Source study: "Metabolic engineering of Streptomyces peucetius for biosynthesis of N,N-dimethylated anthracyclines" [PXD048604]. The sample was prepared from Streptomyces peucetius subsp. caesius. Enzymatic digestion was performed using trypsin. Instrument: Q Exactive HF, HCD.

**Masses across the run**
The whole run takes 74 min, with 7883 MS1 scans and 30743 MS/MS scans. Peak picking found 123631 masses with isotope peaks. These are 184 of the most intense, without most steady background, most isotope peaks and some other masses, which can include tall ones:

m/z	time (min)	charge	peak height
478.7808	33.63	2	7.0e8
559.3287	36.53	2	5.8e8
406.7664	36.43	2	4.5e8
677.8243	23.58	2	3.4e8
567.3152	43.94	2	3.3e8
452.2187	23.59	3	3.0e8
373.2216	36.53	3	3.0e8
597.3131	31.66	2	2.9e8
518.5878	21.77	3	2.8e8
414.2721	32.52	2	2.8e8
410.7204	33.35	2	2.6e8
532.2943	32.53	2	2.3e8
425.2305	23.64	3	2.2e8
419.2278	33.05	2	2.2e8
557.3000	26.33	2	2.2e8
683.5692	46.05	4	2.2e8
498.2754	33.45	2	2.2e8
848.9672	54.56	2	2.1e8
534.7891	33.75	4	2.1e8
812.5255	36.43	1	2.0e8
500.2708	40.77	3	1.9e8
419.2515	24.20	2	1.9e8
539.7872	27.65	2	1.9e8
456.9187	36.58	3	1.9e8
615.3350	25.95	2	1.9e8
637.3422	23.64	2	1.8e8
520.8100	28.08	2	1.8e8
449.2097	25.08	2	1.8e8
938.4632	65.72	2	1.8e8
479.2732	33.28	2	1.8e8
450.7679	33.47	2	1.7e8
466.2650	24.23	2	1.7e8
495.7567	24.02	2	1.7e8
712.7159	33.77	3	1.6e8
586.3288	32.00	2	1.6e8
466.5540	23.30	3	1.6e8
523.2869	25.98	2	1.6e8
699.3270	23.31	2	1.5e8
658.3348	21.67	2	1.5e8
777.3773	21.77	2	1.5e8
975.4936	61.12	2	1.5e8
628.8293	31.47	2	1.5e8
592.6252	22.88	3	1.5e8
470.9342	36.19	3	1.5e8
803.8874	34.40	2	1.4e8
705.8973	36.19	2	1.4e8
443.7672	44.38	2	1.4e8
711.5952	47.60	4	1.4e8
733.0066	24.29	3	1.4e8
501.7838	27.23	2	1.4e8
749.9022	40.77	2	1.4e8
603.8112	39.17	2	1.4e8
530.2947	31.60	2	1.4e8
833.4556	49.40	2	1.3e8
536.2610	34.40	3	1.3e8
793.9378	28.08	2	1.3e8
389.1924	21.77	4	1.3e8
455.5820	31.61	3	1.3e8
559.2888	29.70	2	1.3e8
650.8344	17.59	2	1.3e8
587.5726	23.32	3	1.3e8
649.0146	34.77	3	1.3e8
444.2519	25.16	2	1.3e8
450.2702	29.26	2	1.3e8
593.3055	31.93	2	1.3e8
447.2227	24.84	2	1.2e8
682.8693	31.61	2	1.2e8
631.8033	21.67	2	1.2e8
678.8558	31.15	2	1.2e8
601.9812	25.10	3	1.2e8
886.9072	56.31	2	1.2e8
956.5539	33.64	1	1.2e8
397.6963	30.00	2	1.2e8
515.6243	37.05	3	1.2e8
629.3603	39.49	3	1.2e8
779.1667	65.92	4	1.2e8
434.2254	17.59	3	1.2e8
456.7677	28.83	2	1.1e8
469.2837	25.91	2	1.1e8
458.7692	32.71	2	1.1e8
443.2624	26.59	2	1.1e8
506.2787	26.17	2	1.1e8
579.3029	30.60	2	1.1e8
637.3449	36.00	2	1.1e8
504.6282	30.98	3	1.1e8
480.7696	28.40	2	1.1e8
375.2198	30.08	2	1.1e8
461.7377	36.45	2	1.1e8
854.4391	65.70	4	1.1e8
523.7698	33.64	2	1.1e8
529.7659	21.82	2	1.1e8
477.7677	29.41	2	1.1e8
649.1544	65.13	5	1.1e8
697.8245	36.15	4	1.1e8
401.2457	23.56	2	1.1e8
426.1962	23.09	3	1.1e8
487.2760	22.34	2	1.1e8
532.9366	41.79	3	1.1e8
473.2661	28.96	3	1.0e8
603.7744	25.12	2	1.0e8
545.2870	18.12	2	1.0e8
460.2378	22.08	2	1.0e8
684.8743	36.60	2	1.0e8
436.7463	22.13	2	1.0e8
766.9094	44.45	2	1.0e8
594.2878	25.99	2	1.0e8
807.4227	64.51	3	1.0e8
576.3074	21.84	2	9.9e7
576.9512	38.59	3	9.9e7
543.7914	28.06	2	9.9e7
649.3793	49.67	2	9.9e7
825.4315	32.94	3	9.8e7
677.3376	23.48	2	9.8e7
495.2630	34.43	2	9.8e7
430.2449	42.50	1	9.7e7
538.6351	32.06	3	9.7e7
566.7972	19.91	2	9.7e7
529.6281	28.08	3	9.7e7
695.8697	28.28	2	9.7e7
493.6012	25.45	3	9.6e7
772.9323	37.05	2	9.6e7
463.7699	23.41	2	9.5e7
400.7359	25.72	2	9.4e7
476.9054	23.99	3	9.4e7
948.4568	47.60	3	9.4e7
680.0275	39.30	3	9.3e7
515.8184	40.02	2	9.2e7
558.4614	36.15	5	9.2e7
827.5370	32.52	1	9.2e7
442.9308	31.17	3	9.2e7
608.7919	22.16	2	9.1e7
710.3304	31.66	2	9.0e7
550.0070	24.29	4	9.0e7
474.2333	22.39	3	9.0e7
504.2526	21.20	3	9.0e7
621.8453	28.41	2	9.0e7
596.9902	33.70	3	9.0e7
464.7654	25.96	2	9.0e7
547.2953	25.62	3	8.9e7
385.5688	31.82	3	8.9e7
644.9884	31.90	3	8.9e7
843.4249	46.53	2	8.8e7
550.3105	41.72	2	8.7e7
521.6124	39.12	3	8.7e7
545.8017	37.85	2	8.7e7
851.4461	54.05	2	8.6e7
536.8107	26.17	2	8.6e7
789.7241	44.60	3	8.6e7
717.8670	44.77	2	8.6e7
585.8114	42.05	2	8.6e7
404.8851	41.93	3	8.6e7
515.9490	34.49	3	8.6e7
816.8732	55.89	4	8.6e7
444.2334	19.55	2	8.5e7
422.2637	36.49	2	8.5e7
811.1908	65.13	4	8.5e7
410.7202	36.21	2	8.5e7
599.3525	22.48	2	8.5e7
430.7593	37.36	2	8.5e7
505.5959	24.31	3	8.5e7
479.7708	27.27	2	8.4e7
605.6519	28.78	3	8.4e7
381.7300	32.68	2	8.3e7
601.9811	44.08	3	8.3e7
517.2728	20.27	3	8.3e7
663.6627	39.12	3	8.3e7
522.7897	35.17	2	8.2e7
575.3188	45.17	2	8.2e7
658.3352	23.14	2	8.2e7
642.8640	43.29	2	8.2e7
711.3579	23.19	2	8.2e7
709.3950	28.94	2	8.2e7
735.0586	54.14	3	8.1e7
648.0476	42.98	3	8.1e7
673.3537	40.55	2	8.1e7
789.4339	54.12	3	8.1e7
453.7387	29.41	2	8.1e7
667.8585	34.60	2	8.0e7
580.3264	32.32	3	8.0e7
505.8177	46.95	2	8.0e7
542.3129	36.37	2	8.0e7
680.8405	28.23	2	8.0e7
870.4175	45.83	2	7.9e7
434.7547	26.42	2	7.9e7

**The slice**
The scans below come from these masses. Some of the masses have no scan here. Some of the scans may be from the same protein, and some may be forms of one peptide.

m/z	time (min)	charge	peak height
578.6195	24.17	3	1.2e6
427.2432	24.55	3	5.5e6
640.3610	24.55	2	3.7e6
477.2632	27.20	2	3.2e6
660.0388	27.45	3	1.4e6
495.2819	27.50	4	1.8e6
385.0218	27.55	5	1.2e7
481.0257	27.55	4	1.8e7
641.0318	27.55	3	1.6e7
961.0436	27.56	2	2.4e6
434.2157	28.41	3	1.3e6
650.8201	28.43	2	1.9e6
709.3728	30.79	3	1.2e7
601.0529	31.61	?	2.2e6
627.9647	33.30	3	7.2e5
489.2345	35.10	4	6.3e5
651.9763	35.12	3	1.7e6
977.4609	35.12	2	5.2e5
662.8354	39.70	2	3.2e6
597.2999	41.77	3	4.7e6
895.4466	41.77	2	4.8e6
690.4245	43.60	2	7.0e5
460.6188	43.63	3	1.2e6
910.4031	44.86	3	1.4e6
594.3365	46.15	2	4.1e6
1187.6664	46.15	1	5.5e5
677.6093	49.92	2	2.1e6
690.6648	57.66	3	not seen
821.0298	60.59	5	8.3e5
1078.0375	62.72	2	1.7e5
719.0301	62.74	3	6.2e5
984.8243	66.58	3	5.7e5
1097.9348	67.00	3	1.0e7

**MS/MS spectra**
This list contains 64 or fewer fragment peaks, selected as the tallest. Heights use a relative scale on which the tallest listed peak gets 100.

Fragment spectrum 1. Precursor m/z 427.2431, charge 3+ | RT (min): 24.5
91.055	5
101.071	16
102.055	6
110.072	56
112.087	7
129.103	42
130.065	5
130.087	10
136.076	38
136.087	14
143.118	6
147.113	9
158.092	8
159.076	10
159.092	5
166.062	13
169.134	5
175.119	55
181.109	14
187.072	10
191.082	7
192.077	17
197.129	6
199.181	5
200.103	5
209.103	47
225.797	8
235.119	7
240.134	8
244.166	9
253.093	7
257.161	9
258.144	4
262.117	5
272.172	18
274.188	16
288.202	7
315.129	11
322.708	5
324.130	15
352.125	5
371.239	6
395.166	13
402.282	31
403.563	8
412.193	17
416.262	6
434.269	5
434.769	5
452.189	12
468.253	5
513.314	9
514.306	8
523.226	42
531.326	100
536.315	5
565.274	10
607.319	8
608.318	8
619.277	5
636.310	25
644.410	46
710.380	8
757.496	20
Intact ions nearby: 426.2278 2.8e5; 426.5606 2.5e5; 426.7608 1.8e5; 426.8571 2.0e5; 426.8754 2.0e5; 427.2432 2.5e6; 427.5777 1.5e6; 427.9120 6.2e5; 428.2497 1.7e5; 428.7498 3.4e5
Assignment: AHDAQLIEKVR
Conf.: near certain
Marked peaks: Imm-Q 101.071 | Imm-E 102.055 | Imm-H 110.072 | Imm-R-NH3 112.087 | y1-NH3 158.092 | int. DA-CO 159.076 | y1 175.119 | a2 181.109 | int. DA 187.072 | int. AQ 200.103 | b2 209.103 | int. EK-H2O 240.134 | int. HD 253.093 | y2-NH3 257.161 | int. EK 258.144 | b5++ 262.117 | y2 274.188 | int. DAQ 315.129 | y5++ 322.708 | b3 324.130 | b4 395.166 | y3 402.282 | y10+++ 403.563 | y7-NH3++ 434.769 | int. HDAQ 452.189 | y4-H2O 513.314 | b5 523.226 | y4 531.326 | y9++ 536.315 | a6 608.318 | b6 636.310 | y5 644.410 | y6 757.496

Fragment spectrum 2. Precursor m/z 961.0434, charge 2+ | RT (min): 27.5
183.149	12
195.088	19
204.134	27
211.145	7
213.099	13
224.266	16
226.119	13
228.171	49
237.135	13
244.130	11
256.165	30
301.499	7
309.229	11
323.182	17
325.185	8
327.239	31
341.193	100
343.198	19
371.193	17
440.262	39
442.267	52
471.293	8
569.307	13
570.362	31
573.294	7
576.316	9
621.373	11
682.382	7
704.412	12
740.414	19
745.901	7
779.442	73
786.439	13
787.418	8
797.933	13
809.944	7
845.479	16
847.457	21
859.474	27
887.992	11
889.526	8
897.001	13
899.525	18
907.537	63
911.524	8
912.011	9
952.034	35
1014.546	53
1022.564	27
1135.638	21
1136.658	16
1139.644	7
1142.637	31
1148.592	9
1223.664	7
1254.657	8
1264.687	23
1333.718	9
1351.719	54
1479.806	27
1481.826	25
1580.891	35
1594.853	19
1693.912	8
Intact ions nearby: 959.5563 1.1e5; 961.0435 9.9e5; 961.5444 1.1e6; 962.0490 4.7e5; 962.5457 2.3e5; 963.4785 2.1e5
Assignment: VKVDKSELDKPLEVHGK
Conf.: near certain
Marked peaks: int. HG 195.088 | y2 204.134 | b2-NH3 211.145 | b2 228.171 | int. VH 237.135 | int. DK 244.130 | b3-H2O 309.229 | y3-H2O 323.182 | b3 327.239 | y3 341.193 | int. KVD 343.198 | y4 440.262 | b4 442.267 | int. KVDK 471.293 | y5 569.307 | b5 570.362 | int. PLEVH 576.316 | y6 682.382 | y13++ 740.414 | y7 779.442 | b7 786.439 | y14++ 797.933 | y15++ 847.457 | b15++ 859.474 | b16++ 887.992 | y8-H2O 889.526 | b8 899.525 | y8 907.537 | y16++ 911.524 | prec-H2O++ 952.034 | b9 1014.546 | y9 1022.564 | y10 1135.638 | b10 1142.637 | y11 1264.687 | y12-H2O 1333.718 | y12 1351.719 | y13 1479.806 | b13 1481.826 | b14 1580.891 | y14 1594.853 | y15 1693.912

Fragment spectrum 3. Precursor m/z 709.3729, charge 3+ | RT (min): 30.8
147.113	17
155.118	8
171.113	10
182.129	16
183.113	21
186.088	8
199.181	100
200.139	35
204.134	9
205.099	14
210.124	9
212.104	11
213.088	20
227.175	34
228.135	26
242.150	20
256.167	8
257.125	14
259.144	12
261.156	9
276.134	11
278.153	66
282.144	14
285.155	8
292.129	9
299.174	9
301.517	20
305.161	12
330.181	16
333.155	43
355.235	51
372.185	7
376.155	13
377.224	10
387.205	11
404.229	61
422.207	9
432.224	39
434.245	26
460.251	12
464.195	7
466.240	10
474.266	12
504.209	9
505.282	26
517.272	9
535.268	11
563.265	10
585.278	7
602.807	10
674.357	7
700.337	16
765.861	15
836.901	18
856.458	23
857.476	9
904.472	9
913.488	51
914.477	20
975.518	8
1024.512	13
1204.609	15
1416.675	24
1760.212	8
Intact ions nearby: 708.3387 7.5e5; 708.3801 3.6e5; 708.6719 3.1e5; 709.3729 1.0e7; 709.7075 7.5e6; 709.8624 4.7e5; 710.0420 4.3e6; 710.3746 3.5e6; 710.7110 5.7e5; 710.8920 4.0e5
Assignment: LIQVAANPDYQGPNK(cam)AQNK
Conf.: likely
Marked peaks: y1 147.113 | a2 199.181 | b2 227.175 | int. VAA 242.150 | int. AAN 257.125 | y2 261.156 | int. QVA 299.174 | b3 355.235 | y3-NH3 372.185 | y4 460.251 | int. PDYQ 504.209 | y10++ 602.807 | y12-NH3++ 700.337 | y13++ 765.861 | y15++ 836.901 | y7 856.458 | y8 913.488 | y9-NH3 1024.512 | y10 1204.609 | y12 1416.675

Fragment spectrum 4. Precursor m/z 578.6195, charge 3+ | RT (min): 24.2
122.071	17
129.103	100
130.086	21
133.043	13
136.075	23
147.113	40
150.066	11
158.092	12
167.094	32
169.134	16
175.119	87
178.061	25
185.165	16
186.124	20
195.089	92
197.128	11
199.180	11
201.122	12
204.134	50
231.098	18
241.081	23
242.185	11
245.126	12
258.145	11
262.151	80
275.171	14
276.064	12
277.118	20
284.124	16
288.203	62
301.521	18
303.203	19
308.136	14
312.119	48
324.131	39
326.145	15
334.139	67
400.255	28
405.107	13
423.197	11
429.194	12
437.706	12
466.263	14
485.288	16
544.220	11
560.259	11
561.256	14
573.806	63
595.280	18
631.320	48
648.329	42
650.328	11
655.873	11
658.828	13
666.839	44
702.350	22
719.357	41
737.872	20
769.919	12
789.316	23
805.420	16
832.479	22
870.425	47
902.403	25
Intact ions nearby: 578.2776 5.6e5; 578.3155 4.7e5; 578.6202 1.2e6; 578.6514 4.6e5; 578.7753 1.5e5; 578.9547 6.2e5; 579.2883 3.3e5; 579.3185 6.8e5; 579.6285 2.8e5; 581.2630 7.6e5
Assignment: C(cam)DEAKGQILAAGSSAQK
Conf.: very likely
Marked peaks: y1-H2O 129.103 | y1-NH3 130.086 | a1 133.043 | y1 147.113 | y2-NH3 258.145 | y2 275.171 | b2 276.064 | b3 405.107 | y7 648.329 | b7 789.316 | b8 902.403

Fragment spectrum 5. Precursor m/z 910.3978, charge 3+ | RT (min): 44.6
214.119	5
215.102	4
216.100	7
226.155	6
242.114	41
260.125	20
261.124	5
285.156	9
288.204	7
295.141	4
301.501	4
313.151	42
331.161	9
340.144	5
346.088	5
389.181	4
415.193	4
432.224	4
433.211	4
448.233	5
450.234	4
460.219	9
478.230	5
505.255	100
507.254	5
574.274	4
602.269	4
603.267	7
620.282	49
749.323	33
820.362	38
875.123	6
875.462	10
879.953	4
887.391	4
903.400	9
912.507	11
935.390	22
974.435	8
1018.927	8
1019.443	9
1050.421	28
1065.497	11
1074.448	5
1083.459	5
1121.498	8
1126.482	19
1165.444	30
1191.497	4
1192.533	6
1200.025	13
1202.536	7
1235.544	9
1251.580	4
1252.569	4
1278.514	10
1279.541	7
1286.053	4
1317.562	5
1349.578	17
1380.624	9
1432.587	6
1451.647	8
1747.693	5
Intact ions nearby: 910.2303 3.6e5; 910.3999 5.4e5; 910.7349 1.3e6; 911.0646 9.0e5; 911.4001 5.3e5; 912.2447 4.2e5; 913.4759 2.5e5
Assignment: SATAFSQSERWEALDDDAEN(deam)GC(cam)IR
Conf.: near certain
Marked peaks: int. SQ 216.100 | b3-H2O 242.114 | b3 260.125 | y2 288.204 | b4-H2O 313.151 | b4 331.161 | int. DDD 346.088 | y3 448.233 | a5 450.234 | b5-H2O 460.219 | b5 478.230 | y4 505.255 | y5-NH3 603.267 | y5 620.282 | y6 749.323 | y7 820.362 | y8 935.390 | y17++ 1018.927 | y9 1050.421 | b10 1065.497 | y18-NH3++ 1074.448 | y19++ 1126.482 | y10 1165.444 | y20-NH3++ 1191.497 | y20++ 1200.025 | y21++ 1235.544 | b11 1251.580 | y11 1278.514 | y22++ 1286.053 | y12 1349.578 | b12 1380.624 | b13 1451.647

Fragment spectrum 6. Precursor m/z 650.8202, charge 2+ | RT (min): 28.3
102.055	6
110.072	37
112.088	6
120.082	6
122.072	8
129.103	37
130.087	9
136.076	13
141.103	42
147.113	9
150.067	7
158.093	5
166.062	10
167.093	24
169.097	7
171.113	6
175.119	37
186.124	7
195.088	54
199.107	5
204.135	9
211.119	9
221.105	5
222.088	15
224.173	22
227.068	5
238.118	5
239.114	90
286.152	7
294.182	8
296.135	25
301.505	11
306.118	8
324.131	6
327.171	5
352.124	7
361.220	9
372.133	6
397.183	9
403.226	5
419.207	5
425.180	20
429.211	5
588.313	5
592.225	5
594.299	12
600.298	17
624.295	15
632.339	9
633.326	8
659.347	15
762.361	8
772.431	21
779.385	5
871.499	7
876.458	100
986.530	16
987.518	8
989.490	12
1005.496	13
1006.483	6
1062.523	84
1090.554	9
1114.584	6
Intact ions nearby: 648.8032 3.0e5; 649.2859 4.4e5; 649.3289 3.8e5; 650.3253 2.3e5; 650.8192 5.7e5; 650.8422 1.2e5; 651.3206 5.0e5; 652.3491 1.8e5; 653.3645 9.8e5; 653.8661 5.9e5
Assignment: THGEPFAAEVSR
Conf.: near certain
Marked peaks: Imm-E 102.055 | Imm-H 110.072 | Imm-R-NH3 112.088 | Imm-F 120.082 | y1-NH3 158.093 | int. HG-CO 167.093 | y1 175.119 | int. HG 195.088 | a2 211.119 | b2-H2O 221.105 | b2 239.114 | b3 296.135 | int. HGE-H2O 306.118 | int. HGE 324.131 | y3 361.220 | b8-H2O++ 397.183 | b4 425.180 | y11++ 600.298 | y6 632.339 | y8 876.458 | y9 1005.496 | y10 1062.523

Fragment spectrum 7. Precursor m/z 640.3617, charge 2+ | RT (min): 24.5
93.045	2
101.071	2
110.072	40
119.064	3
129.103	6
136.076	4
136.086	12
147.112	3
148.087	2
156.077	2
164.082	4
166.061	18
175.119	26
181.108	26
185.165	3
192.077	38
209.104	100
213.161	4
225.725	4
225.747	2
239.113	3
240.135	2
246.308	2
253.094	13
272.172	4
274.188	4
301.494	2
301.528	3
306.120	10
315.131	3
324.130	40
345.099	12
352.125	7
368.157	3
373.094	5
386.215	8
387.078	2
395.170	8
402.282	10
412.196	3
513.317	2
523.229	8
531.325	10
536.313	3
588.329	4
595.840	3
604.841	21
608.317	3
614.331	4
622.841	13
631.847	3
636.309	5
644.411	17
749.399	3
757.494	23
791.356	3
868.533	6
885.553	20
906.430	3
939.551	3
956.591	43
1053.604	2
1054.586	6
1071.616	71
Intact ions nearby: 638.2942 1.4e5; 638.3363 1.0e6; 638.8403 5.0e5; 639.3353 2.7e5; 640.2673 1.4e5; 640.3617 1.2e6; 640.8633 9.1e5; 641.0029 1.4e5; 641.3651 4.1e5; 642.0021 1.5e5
Same neutral mass as scan 1, at another charge and at about the same time. Recurring here: scan 1's b6, y1, y2, y3, y4, y5, y6 and y9++.
Assignment: AHDAQLIEKVR
Conf.: near certain
Marked peaks: Imm-Q 101.071 | Imm-H 110.072 | y1 175.119 | a2 181.108 | b2 209.104 | int. HD 253.094 | y2 274.188 | b3-H2O 306.120 | int. DAQ 315.131 | b3 324.130 | b4 395.170 | y3 402.282 | y4-H2O 513.317 | b5 523.229 | y4 531.325 | y9++ 536.313 | y10-H2O++ 595.840 | y10++ 604.841 | a6 608.317 | prec-NH3++ 631.847 | b6 636.309 | y5 644.411 | b7 749.399 | y6 757.494 | y7-NH3 868.533 | y7 885.553 | y8 956.591 | y9-H2O 1053.604 | y9-NH3 1054.586 | y9 1071.616

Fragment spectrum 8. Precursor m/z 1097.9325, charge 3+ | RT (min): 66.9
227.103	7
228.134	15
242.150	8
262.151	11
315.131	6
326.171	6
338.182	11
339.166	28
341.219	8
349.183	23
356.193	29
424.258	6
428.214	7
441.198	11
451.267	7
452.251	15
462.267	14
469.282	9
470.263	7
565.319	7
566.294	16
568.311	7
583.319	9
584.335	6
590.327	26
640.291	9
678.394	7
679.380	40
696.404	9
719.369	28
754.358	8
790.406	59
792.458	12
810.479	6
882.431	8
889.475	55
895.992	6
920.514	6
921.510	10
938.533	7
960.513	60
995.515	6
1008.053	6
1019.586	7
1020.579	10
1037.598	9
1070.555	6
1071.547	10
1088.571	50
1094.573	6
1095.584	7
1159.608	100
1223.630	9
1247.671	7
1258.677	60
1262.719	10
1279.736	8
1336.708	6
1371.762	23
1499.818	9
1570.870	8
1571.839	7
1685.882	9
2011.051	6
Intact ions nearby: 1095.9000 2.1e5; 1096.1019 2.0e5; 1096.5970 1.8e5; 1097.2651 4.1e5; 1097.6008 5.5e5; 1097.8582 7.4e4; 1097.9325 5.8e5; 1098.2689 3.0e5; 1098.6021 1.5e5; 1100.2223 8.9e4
Assignment: QVQLNILEVKNPETDAQLVAQAVAEQLSSR
Conf.: very likely
Marked peaks: int. PE 227.103 | b2 228.134 | int. QL 242.150 | y2 262.151 | int. DAQ 315.131 | b3-H2O 338.182 | b3-NH3 339.166 | int. VQL 341.219 | y3 349.183 | b3 356.193 | int. DAQL 428.214 | b4-H2O 451.267 | b4-NH3 452.251 | y4 462.267 | b4 469.282 | int. NILE 470.263 | b5-NH3 566.294 | b5 583.319 | y5 590.327 | b6-H2O 678.394 | b6-NH3 679.380 | b6 696.404 | y6 719.369 | y7 790.406 | b7-NH3 792.458 | y8 889.475 | b8-H2O 920.514 | b8-NH3 921.510 | b8 938.533 | y9 960.513 | b9-H2O 1019.586 | b9-NH3 1020.579 | b9 1037.598 | y10-H2O 1070.555 | y10-NH3 1071.547 | y10 1088.571 | y11 1159.608 | y12 1258.677 | b11-NH3 1262.719 | b11 1279.736 | y13 1371.762 | y14 1499.818 | y15 1570.870 | y16 1685.882

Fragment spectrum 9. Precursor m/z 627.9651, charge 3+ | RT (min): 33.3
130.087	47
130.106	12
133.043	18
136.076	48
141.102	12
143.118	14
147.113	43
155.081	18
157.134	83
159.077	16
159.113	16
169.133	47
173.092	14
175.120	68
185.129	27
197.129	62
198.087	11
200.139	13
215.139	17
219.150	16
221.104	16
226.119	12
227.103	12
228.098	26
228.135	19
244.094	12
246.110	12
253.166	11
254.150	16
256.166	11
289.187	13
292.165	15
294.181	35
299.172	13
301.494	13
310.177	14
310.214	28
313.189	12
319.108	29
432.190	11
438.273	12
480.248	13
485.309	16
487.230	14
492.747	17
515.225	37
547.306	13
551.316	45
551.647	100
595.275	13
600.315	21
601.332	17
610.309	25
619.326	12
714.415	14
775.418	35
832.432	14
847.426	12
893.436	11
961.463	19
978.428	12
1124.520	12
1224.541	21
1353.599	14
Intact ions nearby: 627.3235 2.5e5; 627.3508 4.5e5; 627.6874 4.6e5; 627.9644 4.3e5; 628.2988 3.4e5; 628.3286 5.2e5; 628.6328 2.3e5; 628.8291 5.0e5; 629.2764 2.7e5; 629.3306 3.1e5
Assignment: AITGSVETDDEYYKYK
Conf.: near certain
Marked peaks: y1-NH3 130.087 | Imm-Y 136.076 | y1 147.113 | a2 157.134 | b2 185.129 | int. TGS-H2O 228.098 | int. TGS 246.110 | y2-H2O 292.165 | y2 310.177 | y3 438.273 | y4 601.332 | y6 893.436 | y9 1224.541 | y10 1353.599

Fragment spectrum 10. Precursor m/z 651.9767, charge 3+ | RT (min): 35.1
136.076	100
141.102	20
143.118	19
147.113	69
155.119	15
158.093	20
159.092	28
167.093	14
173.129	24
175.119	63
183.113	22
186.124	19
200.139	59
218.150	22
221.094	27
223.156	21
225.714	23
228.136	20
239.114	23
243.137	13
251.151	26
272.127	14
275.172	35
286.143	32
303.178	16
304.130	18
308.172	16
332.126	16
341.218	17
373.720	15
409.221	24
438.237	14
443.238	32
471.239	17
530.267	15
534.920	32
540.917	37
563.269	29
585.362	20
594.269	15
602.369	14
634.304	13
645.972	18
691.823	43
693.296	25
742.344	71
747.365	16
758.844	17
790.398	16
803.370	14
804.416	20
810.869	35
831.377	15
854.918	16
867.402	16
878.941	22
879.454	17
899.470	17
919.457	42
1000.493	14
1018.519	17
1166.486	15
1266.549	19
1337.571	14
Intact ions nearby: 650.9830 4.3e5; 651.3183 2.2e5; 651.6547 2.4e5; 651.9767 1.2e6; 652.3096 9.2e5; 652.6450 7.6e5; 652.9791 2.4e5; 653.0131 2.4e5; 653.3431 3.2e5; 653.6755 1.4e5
Assignment: YGLHTAADRWEESYGAK
Conf.: near certain
Marked peaks: Imm-Y 136.076 | y1 147.113 | Imm-W 159.092 | y2-H2O 200.139 | y2 218.150 | b2 221.094 | y3 275.172 | int. GLH 308.172 | int. GLHT 409.221 | y4 438.237 | a4 443.238 | b4 471.239 | y14+++ 540.917 | y9++ 563.269 | prec-H2O+++ 645.972 | y12++ 691.823 | y13++ 742.344 | b13++ 758.844 | y14++ 810.869 | b14-H2O++ 831.377 | y15++ 867.402

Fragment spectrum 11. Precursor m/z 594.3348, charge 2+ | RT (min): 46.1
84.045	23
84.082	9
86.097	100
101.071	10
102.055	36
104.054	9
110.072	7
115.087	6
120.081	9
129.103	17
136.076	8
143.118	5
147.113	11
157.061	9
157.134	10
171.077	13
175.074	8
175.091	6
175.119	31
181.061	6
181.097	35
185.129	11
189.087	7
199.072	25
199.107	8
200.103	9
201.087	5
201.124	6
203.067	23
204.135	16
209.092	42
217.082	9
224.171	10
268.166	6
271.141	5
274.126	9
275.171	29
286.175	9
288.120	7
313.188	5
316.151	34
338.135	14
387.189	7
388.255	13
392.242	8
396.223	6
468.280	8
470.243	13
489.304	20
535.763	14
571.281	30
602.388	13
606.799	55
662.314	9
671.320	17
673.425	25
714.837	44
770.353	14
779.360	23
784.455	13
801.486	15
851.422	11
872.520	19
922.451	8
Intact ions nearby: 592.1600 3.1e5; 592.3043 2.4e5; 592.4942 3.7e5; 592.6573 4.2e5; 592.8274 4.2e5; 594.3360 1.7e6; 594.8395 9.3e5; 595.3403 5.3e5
Assignment: SDLAQALTIAGK
Conf.: near certain
Marked peaks: Imm-Q-NH3 84.045 | Imm-K-NH3 84.082 | Imm-L/I 86.097 | Imm-Q 101.071 | y1-H2O 129.103 | y1 147.113 | a2 175.074 | b2 203.067 | y2 204.135 | int. ALT-H2O 268.166 | int. AQA 271.141 | y3 275.171 | int. ALT 286.175 | int. LAQ 313.188 | b3 316.151 | b4 387.189 | y4 388.255 | y8-H2O++ 392.242 | y5 489.304 | y6 602.388 | y7 673.425 | y8-NH3 784.455 | y8 801.486 | y9 872.520

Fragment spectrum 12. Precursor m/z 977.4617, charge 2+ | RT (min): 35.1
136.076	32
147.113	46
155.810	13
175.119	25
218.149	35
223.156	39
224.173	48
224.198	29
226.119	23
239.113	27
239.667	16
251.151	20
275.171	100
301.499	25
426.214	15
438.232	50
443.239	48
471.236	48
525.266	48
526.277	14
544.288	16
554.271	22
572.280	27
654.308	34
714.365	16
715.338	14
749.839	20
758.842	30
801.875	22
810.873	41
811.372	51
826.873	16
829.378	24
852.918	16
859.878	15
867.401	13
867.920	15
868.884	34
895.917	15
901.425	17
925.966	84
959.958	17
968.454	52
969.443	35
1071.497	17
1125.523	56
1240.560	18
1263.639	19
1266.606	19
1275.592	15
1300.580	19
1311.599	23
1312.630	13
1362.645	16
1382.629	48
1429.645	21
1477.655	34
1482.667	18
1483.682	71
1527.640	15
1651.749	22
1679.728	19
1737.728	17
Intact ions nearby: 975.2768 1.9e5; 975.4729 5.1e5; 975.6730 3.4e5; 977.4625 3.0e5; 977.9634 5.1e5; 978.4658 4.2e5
Same neutral mass as scan 10, in a different charge state and at about the same time. The peaks in common include scan 10's b4, b13++, y1, y2, y3, y4, y14++ and y15++.
Assignment: YGLHTAADRWEESYGAK
Conf.: near certain
Marked peaks: Imm-Y 136.076 | y1 147.113 | y2 218.149 | int. LH-CO 223.156 | int. HT 239.113 | int. LH 251.151 | y3 275.171 | y4 438.232 | a4 443.239 | b4 471.236 | y5 525.266 | a5 544.288 | b5-H2O 554.271 | b5 572.280 | y6 654.308 | b7 714.365 | b12++ 715.338 | b13-H2O++ 749.839 | b13++ 758.842 | y14-H2O++ 801.875 | y14++ 810.873 | b8-H2O 811.372 | b8 829.378 | b15-H2O++ 859.878 | y15++ 867.401 | b15++ 868.884 | y16++ 895.917 | prec-H2O++ 968.454 | y8 969.443 | y9 1125.523 | y10 1240.560 | y11 1311.599 | y12 1382.629 | b12 1429.645 | y13 1483.682 | a14 1651.749 | b14 1679.728

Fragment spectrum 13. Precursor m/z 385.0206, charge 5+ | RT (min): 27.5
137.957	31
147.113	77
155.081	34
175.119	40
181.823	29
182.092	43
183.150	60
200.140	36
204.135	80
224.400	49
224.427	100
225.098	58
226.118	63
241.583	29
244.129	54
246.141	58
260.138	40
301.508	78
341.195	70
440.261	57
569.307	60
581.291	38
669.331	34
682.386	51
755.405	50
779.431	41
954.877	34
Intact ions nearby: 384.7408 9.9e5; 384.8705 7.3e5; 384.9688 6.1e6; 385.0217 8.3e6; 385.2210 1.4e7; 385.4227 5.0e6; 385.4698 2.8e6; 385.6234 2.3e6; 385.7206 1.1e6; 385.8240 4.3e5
Same neutral mass as scan 2, at another charge and at about the same time. Recurring here: that scan's y2, y3, y4, y5, y6 and y7.
Assignment: VKVDKSELDKPLEVHGK
Conf.: very likely
Marked peaks: y1 147.113 | y2 204.135 | y3 341.195 | y4 440.261 | y5 569.307 | y6 682.386 | y7 779.431

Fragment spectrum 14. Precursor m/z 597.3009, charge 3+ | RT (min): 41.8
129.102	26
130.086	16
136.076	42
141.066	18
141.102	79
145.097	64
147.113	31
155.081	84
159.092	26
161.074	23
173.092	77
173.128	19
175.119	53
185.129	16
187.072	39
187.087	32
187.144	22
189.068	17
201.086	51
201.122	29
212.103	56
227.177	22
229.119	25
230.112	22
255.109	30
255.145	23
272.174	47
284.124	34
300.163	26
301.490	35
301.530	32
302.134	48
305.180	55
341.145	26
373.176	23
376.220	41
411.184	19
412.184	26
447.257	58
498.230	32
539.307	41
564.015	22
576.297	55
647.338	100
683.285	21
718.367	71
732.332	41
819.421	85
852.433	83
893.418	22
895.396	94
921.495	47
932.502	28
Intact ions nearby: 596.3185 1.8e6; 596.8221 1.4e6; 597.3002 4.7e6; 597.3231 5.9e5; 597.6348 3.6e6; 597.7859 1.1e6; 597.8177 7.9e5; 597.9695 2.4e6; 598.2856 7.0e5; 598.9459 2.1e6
Assignment: ATEALDAGELTAAEAASAK
Conf.: near certain
Marked peaks: y1-H2O 129.102 | y1-NH3 130.086 | a2 145.097 | y1 147.113 | b2-H2O 155.081 | b2 173.092 | int. AL 185.129 | int. DA 187.072 | int. EA 201.086 | y2-NH3 201.122 | int. AAS-H2O 212.103 | int. LD 229.119 | int. AAS 230.112 | b3-H2O 284.124 | b3 302.134 | y3 305.180 | b4 373.176 | y4 376.220 | y5 447.257 | y6 576.297 | y7 647.338 | y8 718.367 | y9 819.421 | y10 932.502

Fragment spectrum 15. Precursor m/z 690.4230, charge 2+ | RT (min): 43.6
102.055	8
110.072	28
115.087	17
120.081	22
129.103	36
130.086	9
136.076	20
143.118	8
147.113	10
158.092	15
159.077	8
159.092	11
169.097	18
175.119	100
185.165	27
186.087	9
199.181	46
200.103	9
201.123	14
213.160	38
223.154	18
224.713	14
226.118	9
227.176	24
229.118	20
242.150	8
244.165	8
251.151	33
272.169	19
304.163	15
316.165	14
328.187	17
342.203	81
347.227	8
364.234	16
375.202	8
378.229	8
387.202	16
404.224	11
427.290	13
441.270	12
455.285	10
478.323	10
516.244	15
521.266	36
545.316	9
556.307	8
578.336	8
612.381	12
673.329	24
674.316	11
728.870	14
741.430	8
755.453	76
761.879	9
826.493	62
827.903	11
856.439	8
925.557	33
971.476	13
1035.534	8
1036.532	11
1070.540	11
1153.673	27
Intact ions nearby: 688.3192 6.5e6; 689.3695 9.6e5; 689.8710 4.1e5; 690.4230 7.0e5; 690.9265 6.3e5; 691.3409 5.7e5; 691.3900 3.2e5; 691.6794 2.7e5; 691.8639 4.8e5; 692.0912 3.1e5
Assignment: IIDLVAPIGKGQR
Conf.: near certain
Marked peaks: y1-NH3 158.092 | y1 175.119 | a2 199.181 | b2 227.176 | int. DLV 328.187 | b3 342.203 | y7++ 378.229 | a4 427.290 | int. IDLV 441.270 | b4 455.285 | y5 545.316 | y7 755.453 | y8 826.493 | y9 925.557 | y11 1153.673

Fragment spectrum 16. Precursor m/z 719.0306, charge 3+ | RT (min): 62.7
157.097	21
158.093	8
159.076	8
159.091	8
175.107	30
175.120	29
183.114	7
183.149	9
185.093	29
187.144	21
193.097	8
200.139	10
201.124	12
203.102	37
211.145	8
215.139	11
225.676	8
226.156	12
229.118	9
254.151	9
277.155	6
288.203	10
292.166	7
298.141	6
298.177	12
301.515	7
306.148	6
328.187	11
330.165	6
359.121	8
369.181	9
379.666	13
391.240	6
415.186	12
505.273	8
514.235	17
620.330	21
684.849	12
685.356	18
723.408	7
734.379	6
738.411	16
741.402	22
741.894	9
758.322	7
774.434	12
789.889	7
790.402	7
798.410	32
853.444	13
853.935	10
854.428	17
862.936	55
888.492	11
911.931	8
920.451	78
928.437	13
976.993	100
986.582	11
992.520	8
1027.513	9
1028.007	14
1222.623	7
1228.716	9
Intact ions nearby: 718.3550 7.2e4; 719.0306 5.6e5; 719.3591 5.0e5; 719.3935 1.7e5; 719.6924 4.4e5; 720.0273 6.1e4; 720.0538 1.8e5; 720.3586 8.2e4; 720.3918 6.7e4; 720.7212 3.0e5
Assignment: TTLDENLEMVRDTVSYLR
Conf.: near certain
Marked peaks: y1-NH3 158.093 | a2 175.107 | y1 175.120 | int. TV-H2O 183.114 | b2-H2O 185.093 | int. TL-CO 187.144 | int. TV 201.124 | b2 203.102 | int. TL 215.139 | int. LD 229.118 | int. YL 277.155 | y2 288.203 | b3-H2O 298.177 | int. TLD 330.165 | int. DEN 359.121 | y8++ 505.273 | y10++ 620.330 | y11++ 684.849 | y11++ 13C 685.356 | y6 738.411 | y12++ 741.402 | y13-NH3++ 789.889 | y13++ 798.410 | y7 853.444 | y14-H2O++ 853.935 | y14-NH3++ 854.428 | y14++ 862.936 | y15-NH3++ 911.931 | y15++ 920.451 | y16++ 976.993 | y8-NH3 992.520 | y17++ 1027.513 | y17++ 13C 1028.007 | y10-NH3 1222.623

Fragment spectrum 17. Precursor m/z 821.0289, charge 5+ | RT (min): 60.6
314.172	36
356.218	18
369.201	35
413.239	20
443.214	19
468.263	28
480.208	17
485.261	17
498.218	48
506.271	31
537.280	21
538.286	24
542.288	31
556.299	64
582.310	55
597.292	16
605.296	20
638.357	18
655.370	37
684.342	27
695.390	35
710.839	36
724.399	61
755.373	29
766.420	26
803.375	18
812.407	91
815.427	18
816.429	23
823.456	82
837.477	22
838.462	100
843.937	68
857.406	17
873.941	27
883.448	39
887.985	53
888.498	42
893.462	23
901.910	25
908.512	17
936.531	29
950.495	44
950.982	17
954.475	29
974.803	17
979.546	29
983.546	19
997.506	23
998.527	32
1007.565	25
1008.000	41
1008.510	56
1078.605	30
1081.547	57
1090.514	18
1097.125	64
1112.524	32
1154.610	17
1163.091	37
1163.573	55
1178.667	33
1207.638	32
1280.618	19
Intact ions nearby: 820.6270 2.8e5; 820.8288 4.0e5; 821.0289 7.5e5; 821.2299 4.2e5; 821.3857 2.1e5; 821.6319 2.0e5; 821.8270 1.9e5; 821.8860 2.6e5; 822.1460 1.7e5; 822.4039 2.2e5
Assignment: KAPVAEQLKAAAPDGIDVYFDNVGGDHLEAAIGALNVHGR at M+2
Conf.: very likely
Marked peaks: int. LEA 314.172 | y3 369.201 | y4 468.263 | int. PDGID 498.218 | y5 582.310 | y6 695.390 | b7 724.399 | y7 766.420 | y16++ 815.427 | y8 823.456 | b8 837.477 | b17++ 838.462 | y17++ 843.937 | b18++ 887.985 | y18++ 893.462 | y9 936.531 | y19++ 950.495 | y10 1007.565 | y20++ 1008.000 | y20++ 13C 1008.510 | y11 1078.605 | y21++ 1081.547 | y22++ 1163.091 | b12 1178.667 | y12 1207.638

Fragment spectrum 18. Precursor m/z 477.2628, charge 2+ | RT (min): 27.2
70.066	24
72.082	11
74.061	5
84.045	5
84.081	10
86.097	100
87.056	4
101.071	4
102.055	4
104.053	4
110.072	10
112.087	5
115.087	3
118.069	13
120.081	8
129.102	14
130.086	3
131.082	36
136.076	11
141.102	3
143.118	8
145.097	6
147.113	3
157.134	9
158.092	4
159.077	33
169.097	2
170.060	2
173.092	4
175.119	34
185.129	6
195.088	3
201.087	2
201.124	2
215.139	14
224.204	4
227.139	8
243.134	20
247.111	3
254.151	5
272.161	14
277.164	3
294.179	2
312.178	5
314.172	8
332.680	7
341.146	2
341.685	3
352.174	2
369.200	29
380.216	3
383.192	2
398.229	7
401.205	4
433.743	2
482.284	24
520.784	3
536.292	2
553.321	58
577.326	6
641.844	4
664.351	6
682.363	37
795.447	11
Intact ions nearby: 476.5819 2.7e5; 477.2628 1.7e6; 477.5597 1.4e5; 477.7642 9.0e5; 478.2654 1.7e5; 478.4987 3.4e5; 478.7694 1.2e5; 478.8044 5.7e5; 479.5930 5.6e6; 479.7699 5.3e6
Assignment: SALEALGHR
Conf.: near certain
Marked peaks: Imm-E-H2O 84.045 | Imm-L/I 86.097 | Imm-E 102.055 | Imm-H 110.072 | Imm-R-NH3 112.087 | a2 131.082 | int. AL-CO 157.134 | y1-NH3 158.092 | b2 159.077 | int. EA-CO 173.092 | y1 175.119 | int. AL 185.129 | int. GH 195.088 | int. EA 201.087 | int. LE-CO 215.139 | int. LE 243.134 | b3-H2O 254.151 | b3 272.161 | y5++ 277.164 | y2 312.178 | int. ALE 314.172 | y6-H2O++ 332.680 | y6++ 341.685 | y3-NH3 352.174 | y3 369.200 | b4-H2O 383.192 | y7++ 398.229 | b4 401.205 | y8++ 433.743 | y4 482.284 | y5-NH3 536.292 | y5 553.321 | y6-H2O 664.351 | y6 682.363 | y7 795.447

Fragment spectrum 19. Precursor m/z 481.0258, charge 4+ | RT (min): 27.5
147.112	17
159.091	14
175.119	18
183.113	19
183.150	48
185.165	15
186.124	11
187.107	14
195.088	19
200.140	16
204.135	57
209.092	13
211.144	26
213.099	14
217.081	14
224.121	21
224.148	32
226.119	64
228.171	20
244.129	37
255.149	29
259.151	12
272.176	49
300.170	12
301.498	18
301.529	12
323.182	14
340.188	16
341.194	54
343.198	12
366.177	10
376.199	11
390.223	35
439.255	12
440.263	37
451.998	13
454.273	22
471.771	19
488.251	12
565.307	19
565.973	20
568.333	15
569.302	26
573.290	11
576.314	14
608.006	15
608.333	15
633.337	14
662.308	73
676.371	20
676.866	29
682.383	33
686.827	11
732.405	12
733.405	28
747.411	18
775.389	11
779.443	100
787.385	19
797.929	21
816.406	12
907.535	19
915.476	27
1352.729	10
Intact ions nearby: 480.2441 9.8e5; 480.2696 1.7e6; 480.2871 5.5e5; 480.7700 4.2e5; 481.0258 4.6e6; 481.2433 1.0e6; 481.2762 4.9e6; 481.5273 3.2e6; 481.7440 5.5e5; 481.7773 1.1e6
Same neutral mass as scan 2, at another charge and at about the same time. Shared peaks include that scan's y2, y3, y4, y5, y6, y7, y8 and y14++.
Assignment: VKVDKSELDKPLEVHGK
Conf.: near certain
Marked peaks: y1 147.112 | y2-H2O 186.124 | y2-NH3 187.107 | y2 204.135 | b2-NH3 211.144 | b2 228.171 | y3-H2O 323.182 | int. PLE 340.188 | y3 341.194 | int. KVD 343.198 | int. EVH 366.177 | y7++ 390.223 | int. PLEV 439.255 | y4 440.263 | y8++ 454.273 | y15+++ 565.307 | y10++ 568.333 | y5 569.302 | int. PLEVH 576.314 | y16+++ 608.006 | int. PLEVHG 633.337 | y12++ 676.371 | y6 682.383 | b13-H2O++ 732.405 | y7 779.443 | y14++ 797.929 | y8 907.535

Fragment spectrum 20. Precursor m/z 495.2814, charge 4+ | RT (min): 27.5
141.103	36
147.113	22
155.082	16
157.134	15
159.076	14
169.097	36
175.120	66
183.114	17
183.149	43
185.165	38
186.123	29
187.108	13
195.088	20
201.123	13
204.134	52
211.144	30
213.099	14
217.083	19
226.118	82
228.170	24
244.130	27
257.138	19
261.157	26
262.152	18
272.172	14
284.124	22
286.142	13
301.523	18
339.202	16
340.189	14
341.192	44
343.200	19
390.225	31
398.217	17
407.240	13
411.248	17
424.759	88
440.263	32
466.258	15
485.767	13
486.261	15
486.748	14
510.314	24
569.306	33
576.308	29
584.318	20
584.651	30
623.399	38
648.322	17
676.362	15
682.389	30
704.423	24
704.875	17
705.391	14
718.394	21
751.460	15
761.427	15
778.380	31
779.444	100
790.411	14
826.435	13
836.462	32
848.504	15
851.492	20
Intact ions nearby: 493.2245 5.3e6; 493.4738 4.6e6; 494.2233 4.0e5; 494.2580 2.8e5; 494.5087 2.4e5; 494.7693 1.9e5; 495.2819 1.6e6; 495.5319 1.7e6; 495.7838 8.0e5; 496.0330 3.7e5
Assignment: VKVDKSELDK(cam)PLEVHGK
Conf.: long shot
Alternatives: VKVDK(cam)SELDKPLEVHGK [long shot]; VKVDKSE(cam)LDKPLEVHGK [long shot]; VKVDKSELD(cam)KPLEVHGK [long shot]
These differ only in where the modification sits.
Marked peaks (first sequence): y1 147.113 | y2-H2O 186.123 | y2-NH3 187.108 | y2 204.134 | b2-NH3 211.144 | b2 228.170 | int. PLE 340.189 | y3 341.192 | int. KVD 343.200 | y7++ 390.225 | y4 440.263 | y5 569.306 | y15+++ 584.318 | y15+++ 13C 584.651 | y6 682.389 | y12++ 704.875 | y7-H2O 761.427 | y7 779.444 | y14++ 826.435

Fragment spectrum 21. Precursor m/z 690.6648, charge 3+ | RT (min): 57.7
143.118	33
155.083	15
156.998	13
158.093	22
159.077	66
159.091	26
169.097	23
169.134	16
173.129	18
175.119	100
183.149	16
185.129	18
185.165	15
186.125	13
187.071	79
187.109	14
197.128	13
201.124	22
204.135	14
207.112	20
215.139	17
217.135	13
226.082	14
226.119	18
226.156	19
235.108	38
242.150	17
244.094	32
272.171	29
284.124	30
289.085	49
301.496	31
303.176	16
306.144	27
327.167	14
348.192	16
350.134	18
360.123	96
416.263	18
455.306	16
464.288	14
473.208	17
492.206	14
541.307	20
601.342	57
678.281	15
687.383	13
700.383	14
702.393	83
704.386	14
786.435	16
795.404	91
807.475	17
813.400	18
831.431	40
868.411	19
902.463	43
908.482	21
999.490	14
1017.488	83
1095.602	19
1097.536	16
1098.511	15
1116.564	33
Assignment: DAGEYAAYLVDAETGQLQR
Conf.: near certain
Marked peaks: y1-NH3 158.093 | a2 159.077 | y1 175.119 | b2 187.071 | b3-H2O 226.082 | b3 244.094 | y2 303.176 | int. YAA 306.144 | int. AYL 348.192 | int. GEY 350.134 | y3 416.263 | y5 601.342 | b7 678.281 | y6 702.393 | y7 831.431 | y8 902.463 | y9-H2O 999.490 | y9 1017.488 | y10 1116.564

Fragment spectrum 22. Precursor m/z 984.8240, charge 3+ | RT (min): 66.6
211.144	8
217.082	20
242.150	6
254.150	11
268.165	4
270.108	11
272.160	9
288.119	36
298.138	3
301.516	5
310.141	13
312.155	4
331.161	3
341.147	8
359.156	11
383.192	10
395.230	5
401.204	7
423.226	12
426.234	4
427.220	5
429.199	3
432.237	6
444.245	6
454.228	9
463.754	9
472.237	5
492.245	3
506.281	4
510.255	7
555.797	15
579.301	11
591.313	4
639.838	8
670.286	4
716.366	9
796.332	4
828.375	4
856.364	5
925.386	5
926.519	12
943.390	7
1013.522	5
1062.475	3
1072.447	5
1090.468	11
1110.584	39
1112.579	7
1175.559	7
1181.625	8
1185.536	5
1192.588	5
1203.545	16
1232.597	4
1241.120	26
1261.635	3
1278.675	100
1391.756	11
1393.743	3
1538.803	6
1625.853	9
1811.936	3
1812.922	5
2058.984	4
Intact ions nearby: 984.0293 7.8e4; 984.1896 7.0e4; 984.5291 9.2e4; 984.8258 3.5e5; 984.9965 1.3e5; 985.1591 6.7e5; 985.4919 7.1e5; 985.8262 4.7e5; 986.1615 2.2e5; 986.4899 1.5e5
Assignment: ALSEAPPDLSC(cam)WSFLPAPSPLHFWAR
Conf.: near certain
Marked peaks: int. LP 211.144 | int. SE 217.082 | b3-H2O 254.150 | int. SEA-H2O 270.108 | b3 272.160 | int. SEA 288.119 | int. EAP 298.138 | int. PPD 310.141 | b4-H2O 383.192 | int. PSPL 395.230 | b4 401.204 | int. PPDL 423.226 | y3 432.237 | a5 444.245 | b5-H2O 454.228 | y7++ 463.754 | b5 472.237 | int. PPDLS 510.255 | y9++ 555.797 | y4 579.301 | y10++ 591.313 | y11++ 639.838 | int. PPDLSC(cam) 670.286 | y5 716.366 | y8 1013.522 | y9 1110.584 | y10 1181.625 | y20++ 1192.588 | y21-NH3++ 1232.597 | y21++ 1241.120 | y11-NH3 1261.635 | y11 1278.675 | y12 1391.756 | y13 1538.803 | y14 1625.853 | y15 1811.936 | y17 2058.984

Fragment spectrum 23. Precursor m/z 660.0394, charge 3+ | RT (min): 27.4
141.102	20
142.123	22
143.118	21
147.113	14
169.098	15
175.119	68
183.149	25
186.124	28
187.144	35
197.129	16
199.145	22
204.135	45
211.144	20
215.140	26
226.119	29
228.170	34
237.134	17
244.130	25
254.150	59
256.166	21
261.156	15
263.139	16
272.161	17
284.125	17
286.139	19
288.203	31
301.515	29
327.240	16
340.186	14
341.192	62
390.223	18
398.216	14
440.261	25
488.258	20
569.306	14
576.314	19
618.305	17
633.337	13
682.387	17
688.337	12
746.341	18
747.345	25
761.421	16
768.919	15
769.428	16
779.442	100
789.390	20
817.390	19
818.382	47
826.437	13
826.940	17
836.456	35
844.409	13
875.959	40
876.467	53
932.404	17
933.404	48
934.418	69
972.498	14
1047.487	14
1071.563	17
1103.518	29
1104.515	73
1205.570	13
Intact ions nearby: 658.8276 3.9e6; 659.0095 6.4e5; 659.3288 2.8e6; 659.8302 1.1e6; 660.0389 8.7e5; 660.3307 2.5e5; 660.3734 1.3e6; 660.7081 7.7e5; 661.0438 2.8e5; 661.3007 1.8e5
Assignment: VKVDK(cam)SELDKPLEVHGK
Conf.: toss-up
Alternatives: VKVDKSELD(cam)KPLEVHGK [long shot]; VKVDKSE(cam)LDKPLEVHGK [long shot]
These differ only in where the modification sits.
Marked peaks (first sequence): y1 147.113 | y2-H2O 186.124 | y2 204.135 | b2-NH3 211.144 | b2 228.170 | b3 327.240 | int. PLE 340.186 | y3 341.192 | y7++ 390.223 | y4 440.261 | y5 569.306 | int. PLEVH 576.314 | int. PLEVHG 633.337 | y6 682.387 | y7-H2O 761.421 | y13++ 768.919 | y7 779.442 | y14++ 826.437 | y14++ 13C 826.940 | y15++ 875.959 | y15++ 13C 876.467 | b9 1071.563

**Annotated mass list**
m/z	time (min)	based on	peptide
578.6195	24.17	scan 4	C(cam)DEAKGQILAAGSSAQK
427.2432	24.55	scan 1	AHDAQLIEKVR
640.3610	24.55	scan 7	AHDAQLIEKVR
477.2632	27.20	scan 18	SALEALGHR
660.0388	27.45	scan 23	VKVDK(cam)SELDKPLEVHGK (only a guess)
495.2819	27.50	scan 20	VKVDKSELDK(cam)PLEVHGK (only a guess)
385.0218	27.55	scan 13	VKVDKSELDKPLEVHGK
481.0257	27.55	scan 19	VKVDKSELDKPLEVHGK
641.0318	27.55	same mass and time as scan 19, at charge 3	VKVDKSELDKPLEVHGK
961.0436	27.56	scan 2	VKVDKSELDKPLEVHGK
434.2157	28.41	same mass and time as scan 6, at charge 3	THGEPFAAEVSR
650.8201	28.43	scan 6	THGEPFAAEVSR
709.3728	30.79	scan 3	LIQVAANPDYQGPNK(cam)AQNK (uncertain)
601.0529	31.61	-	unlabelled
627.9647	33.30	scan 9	AITGSVETDDEYYKYK
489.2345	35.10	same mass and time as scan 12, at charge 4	YGLHTAADRWEESYGAK
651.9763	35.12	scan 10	YGLHTAADRWEESYGAK
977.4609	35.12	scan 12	YGLHTAADRWEESYGAK
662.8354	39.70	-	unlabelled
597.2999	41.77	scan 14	ATEALDAGELTAAEAASAK
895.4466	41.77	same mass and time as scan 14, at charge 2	ATEALDAGELTAAEAASAK
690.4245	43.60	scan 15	IIDLVAPIGKGQR
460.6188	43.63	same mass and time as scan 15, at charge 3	IIDLVAPIGKGQR
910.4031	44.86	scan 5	SATAFSQSERWEALDDDAEN(deam)GC(cam)IR
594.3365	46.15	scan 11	SDLAQALTIAGK
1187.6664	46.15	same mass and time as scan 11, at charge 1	SDLAQALTIAGK
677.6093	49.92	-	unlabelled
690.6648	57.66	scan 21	DAGEYAAYLVDAETGQLQR
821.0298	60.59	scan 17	KAPVAEQLKAAAPDGIDVYFDNVGGDHLEAAIGALNVHGR at M+2
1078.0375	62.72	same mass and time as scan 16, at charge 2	TTLDENLEMVRDTVSYLR
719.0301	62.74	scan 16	TTLDENLEMVRDTVSYLR
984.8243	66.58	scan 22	ALSEAPPDLSC(cam)WSFLPAPSPLHFWAR
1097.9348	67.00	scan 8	QVQLNILEVKNPETDAQLVAQAVAEQLSSR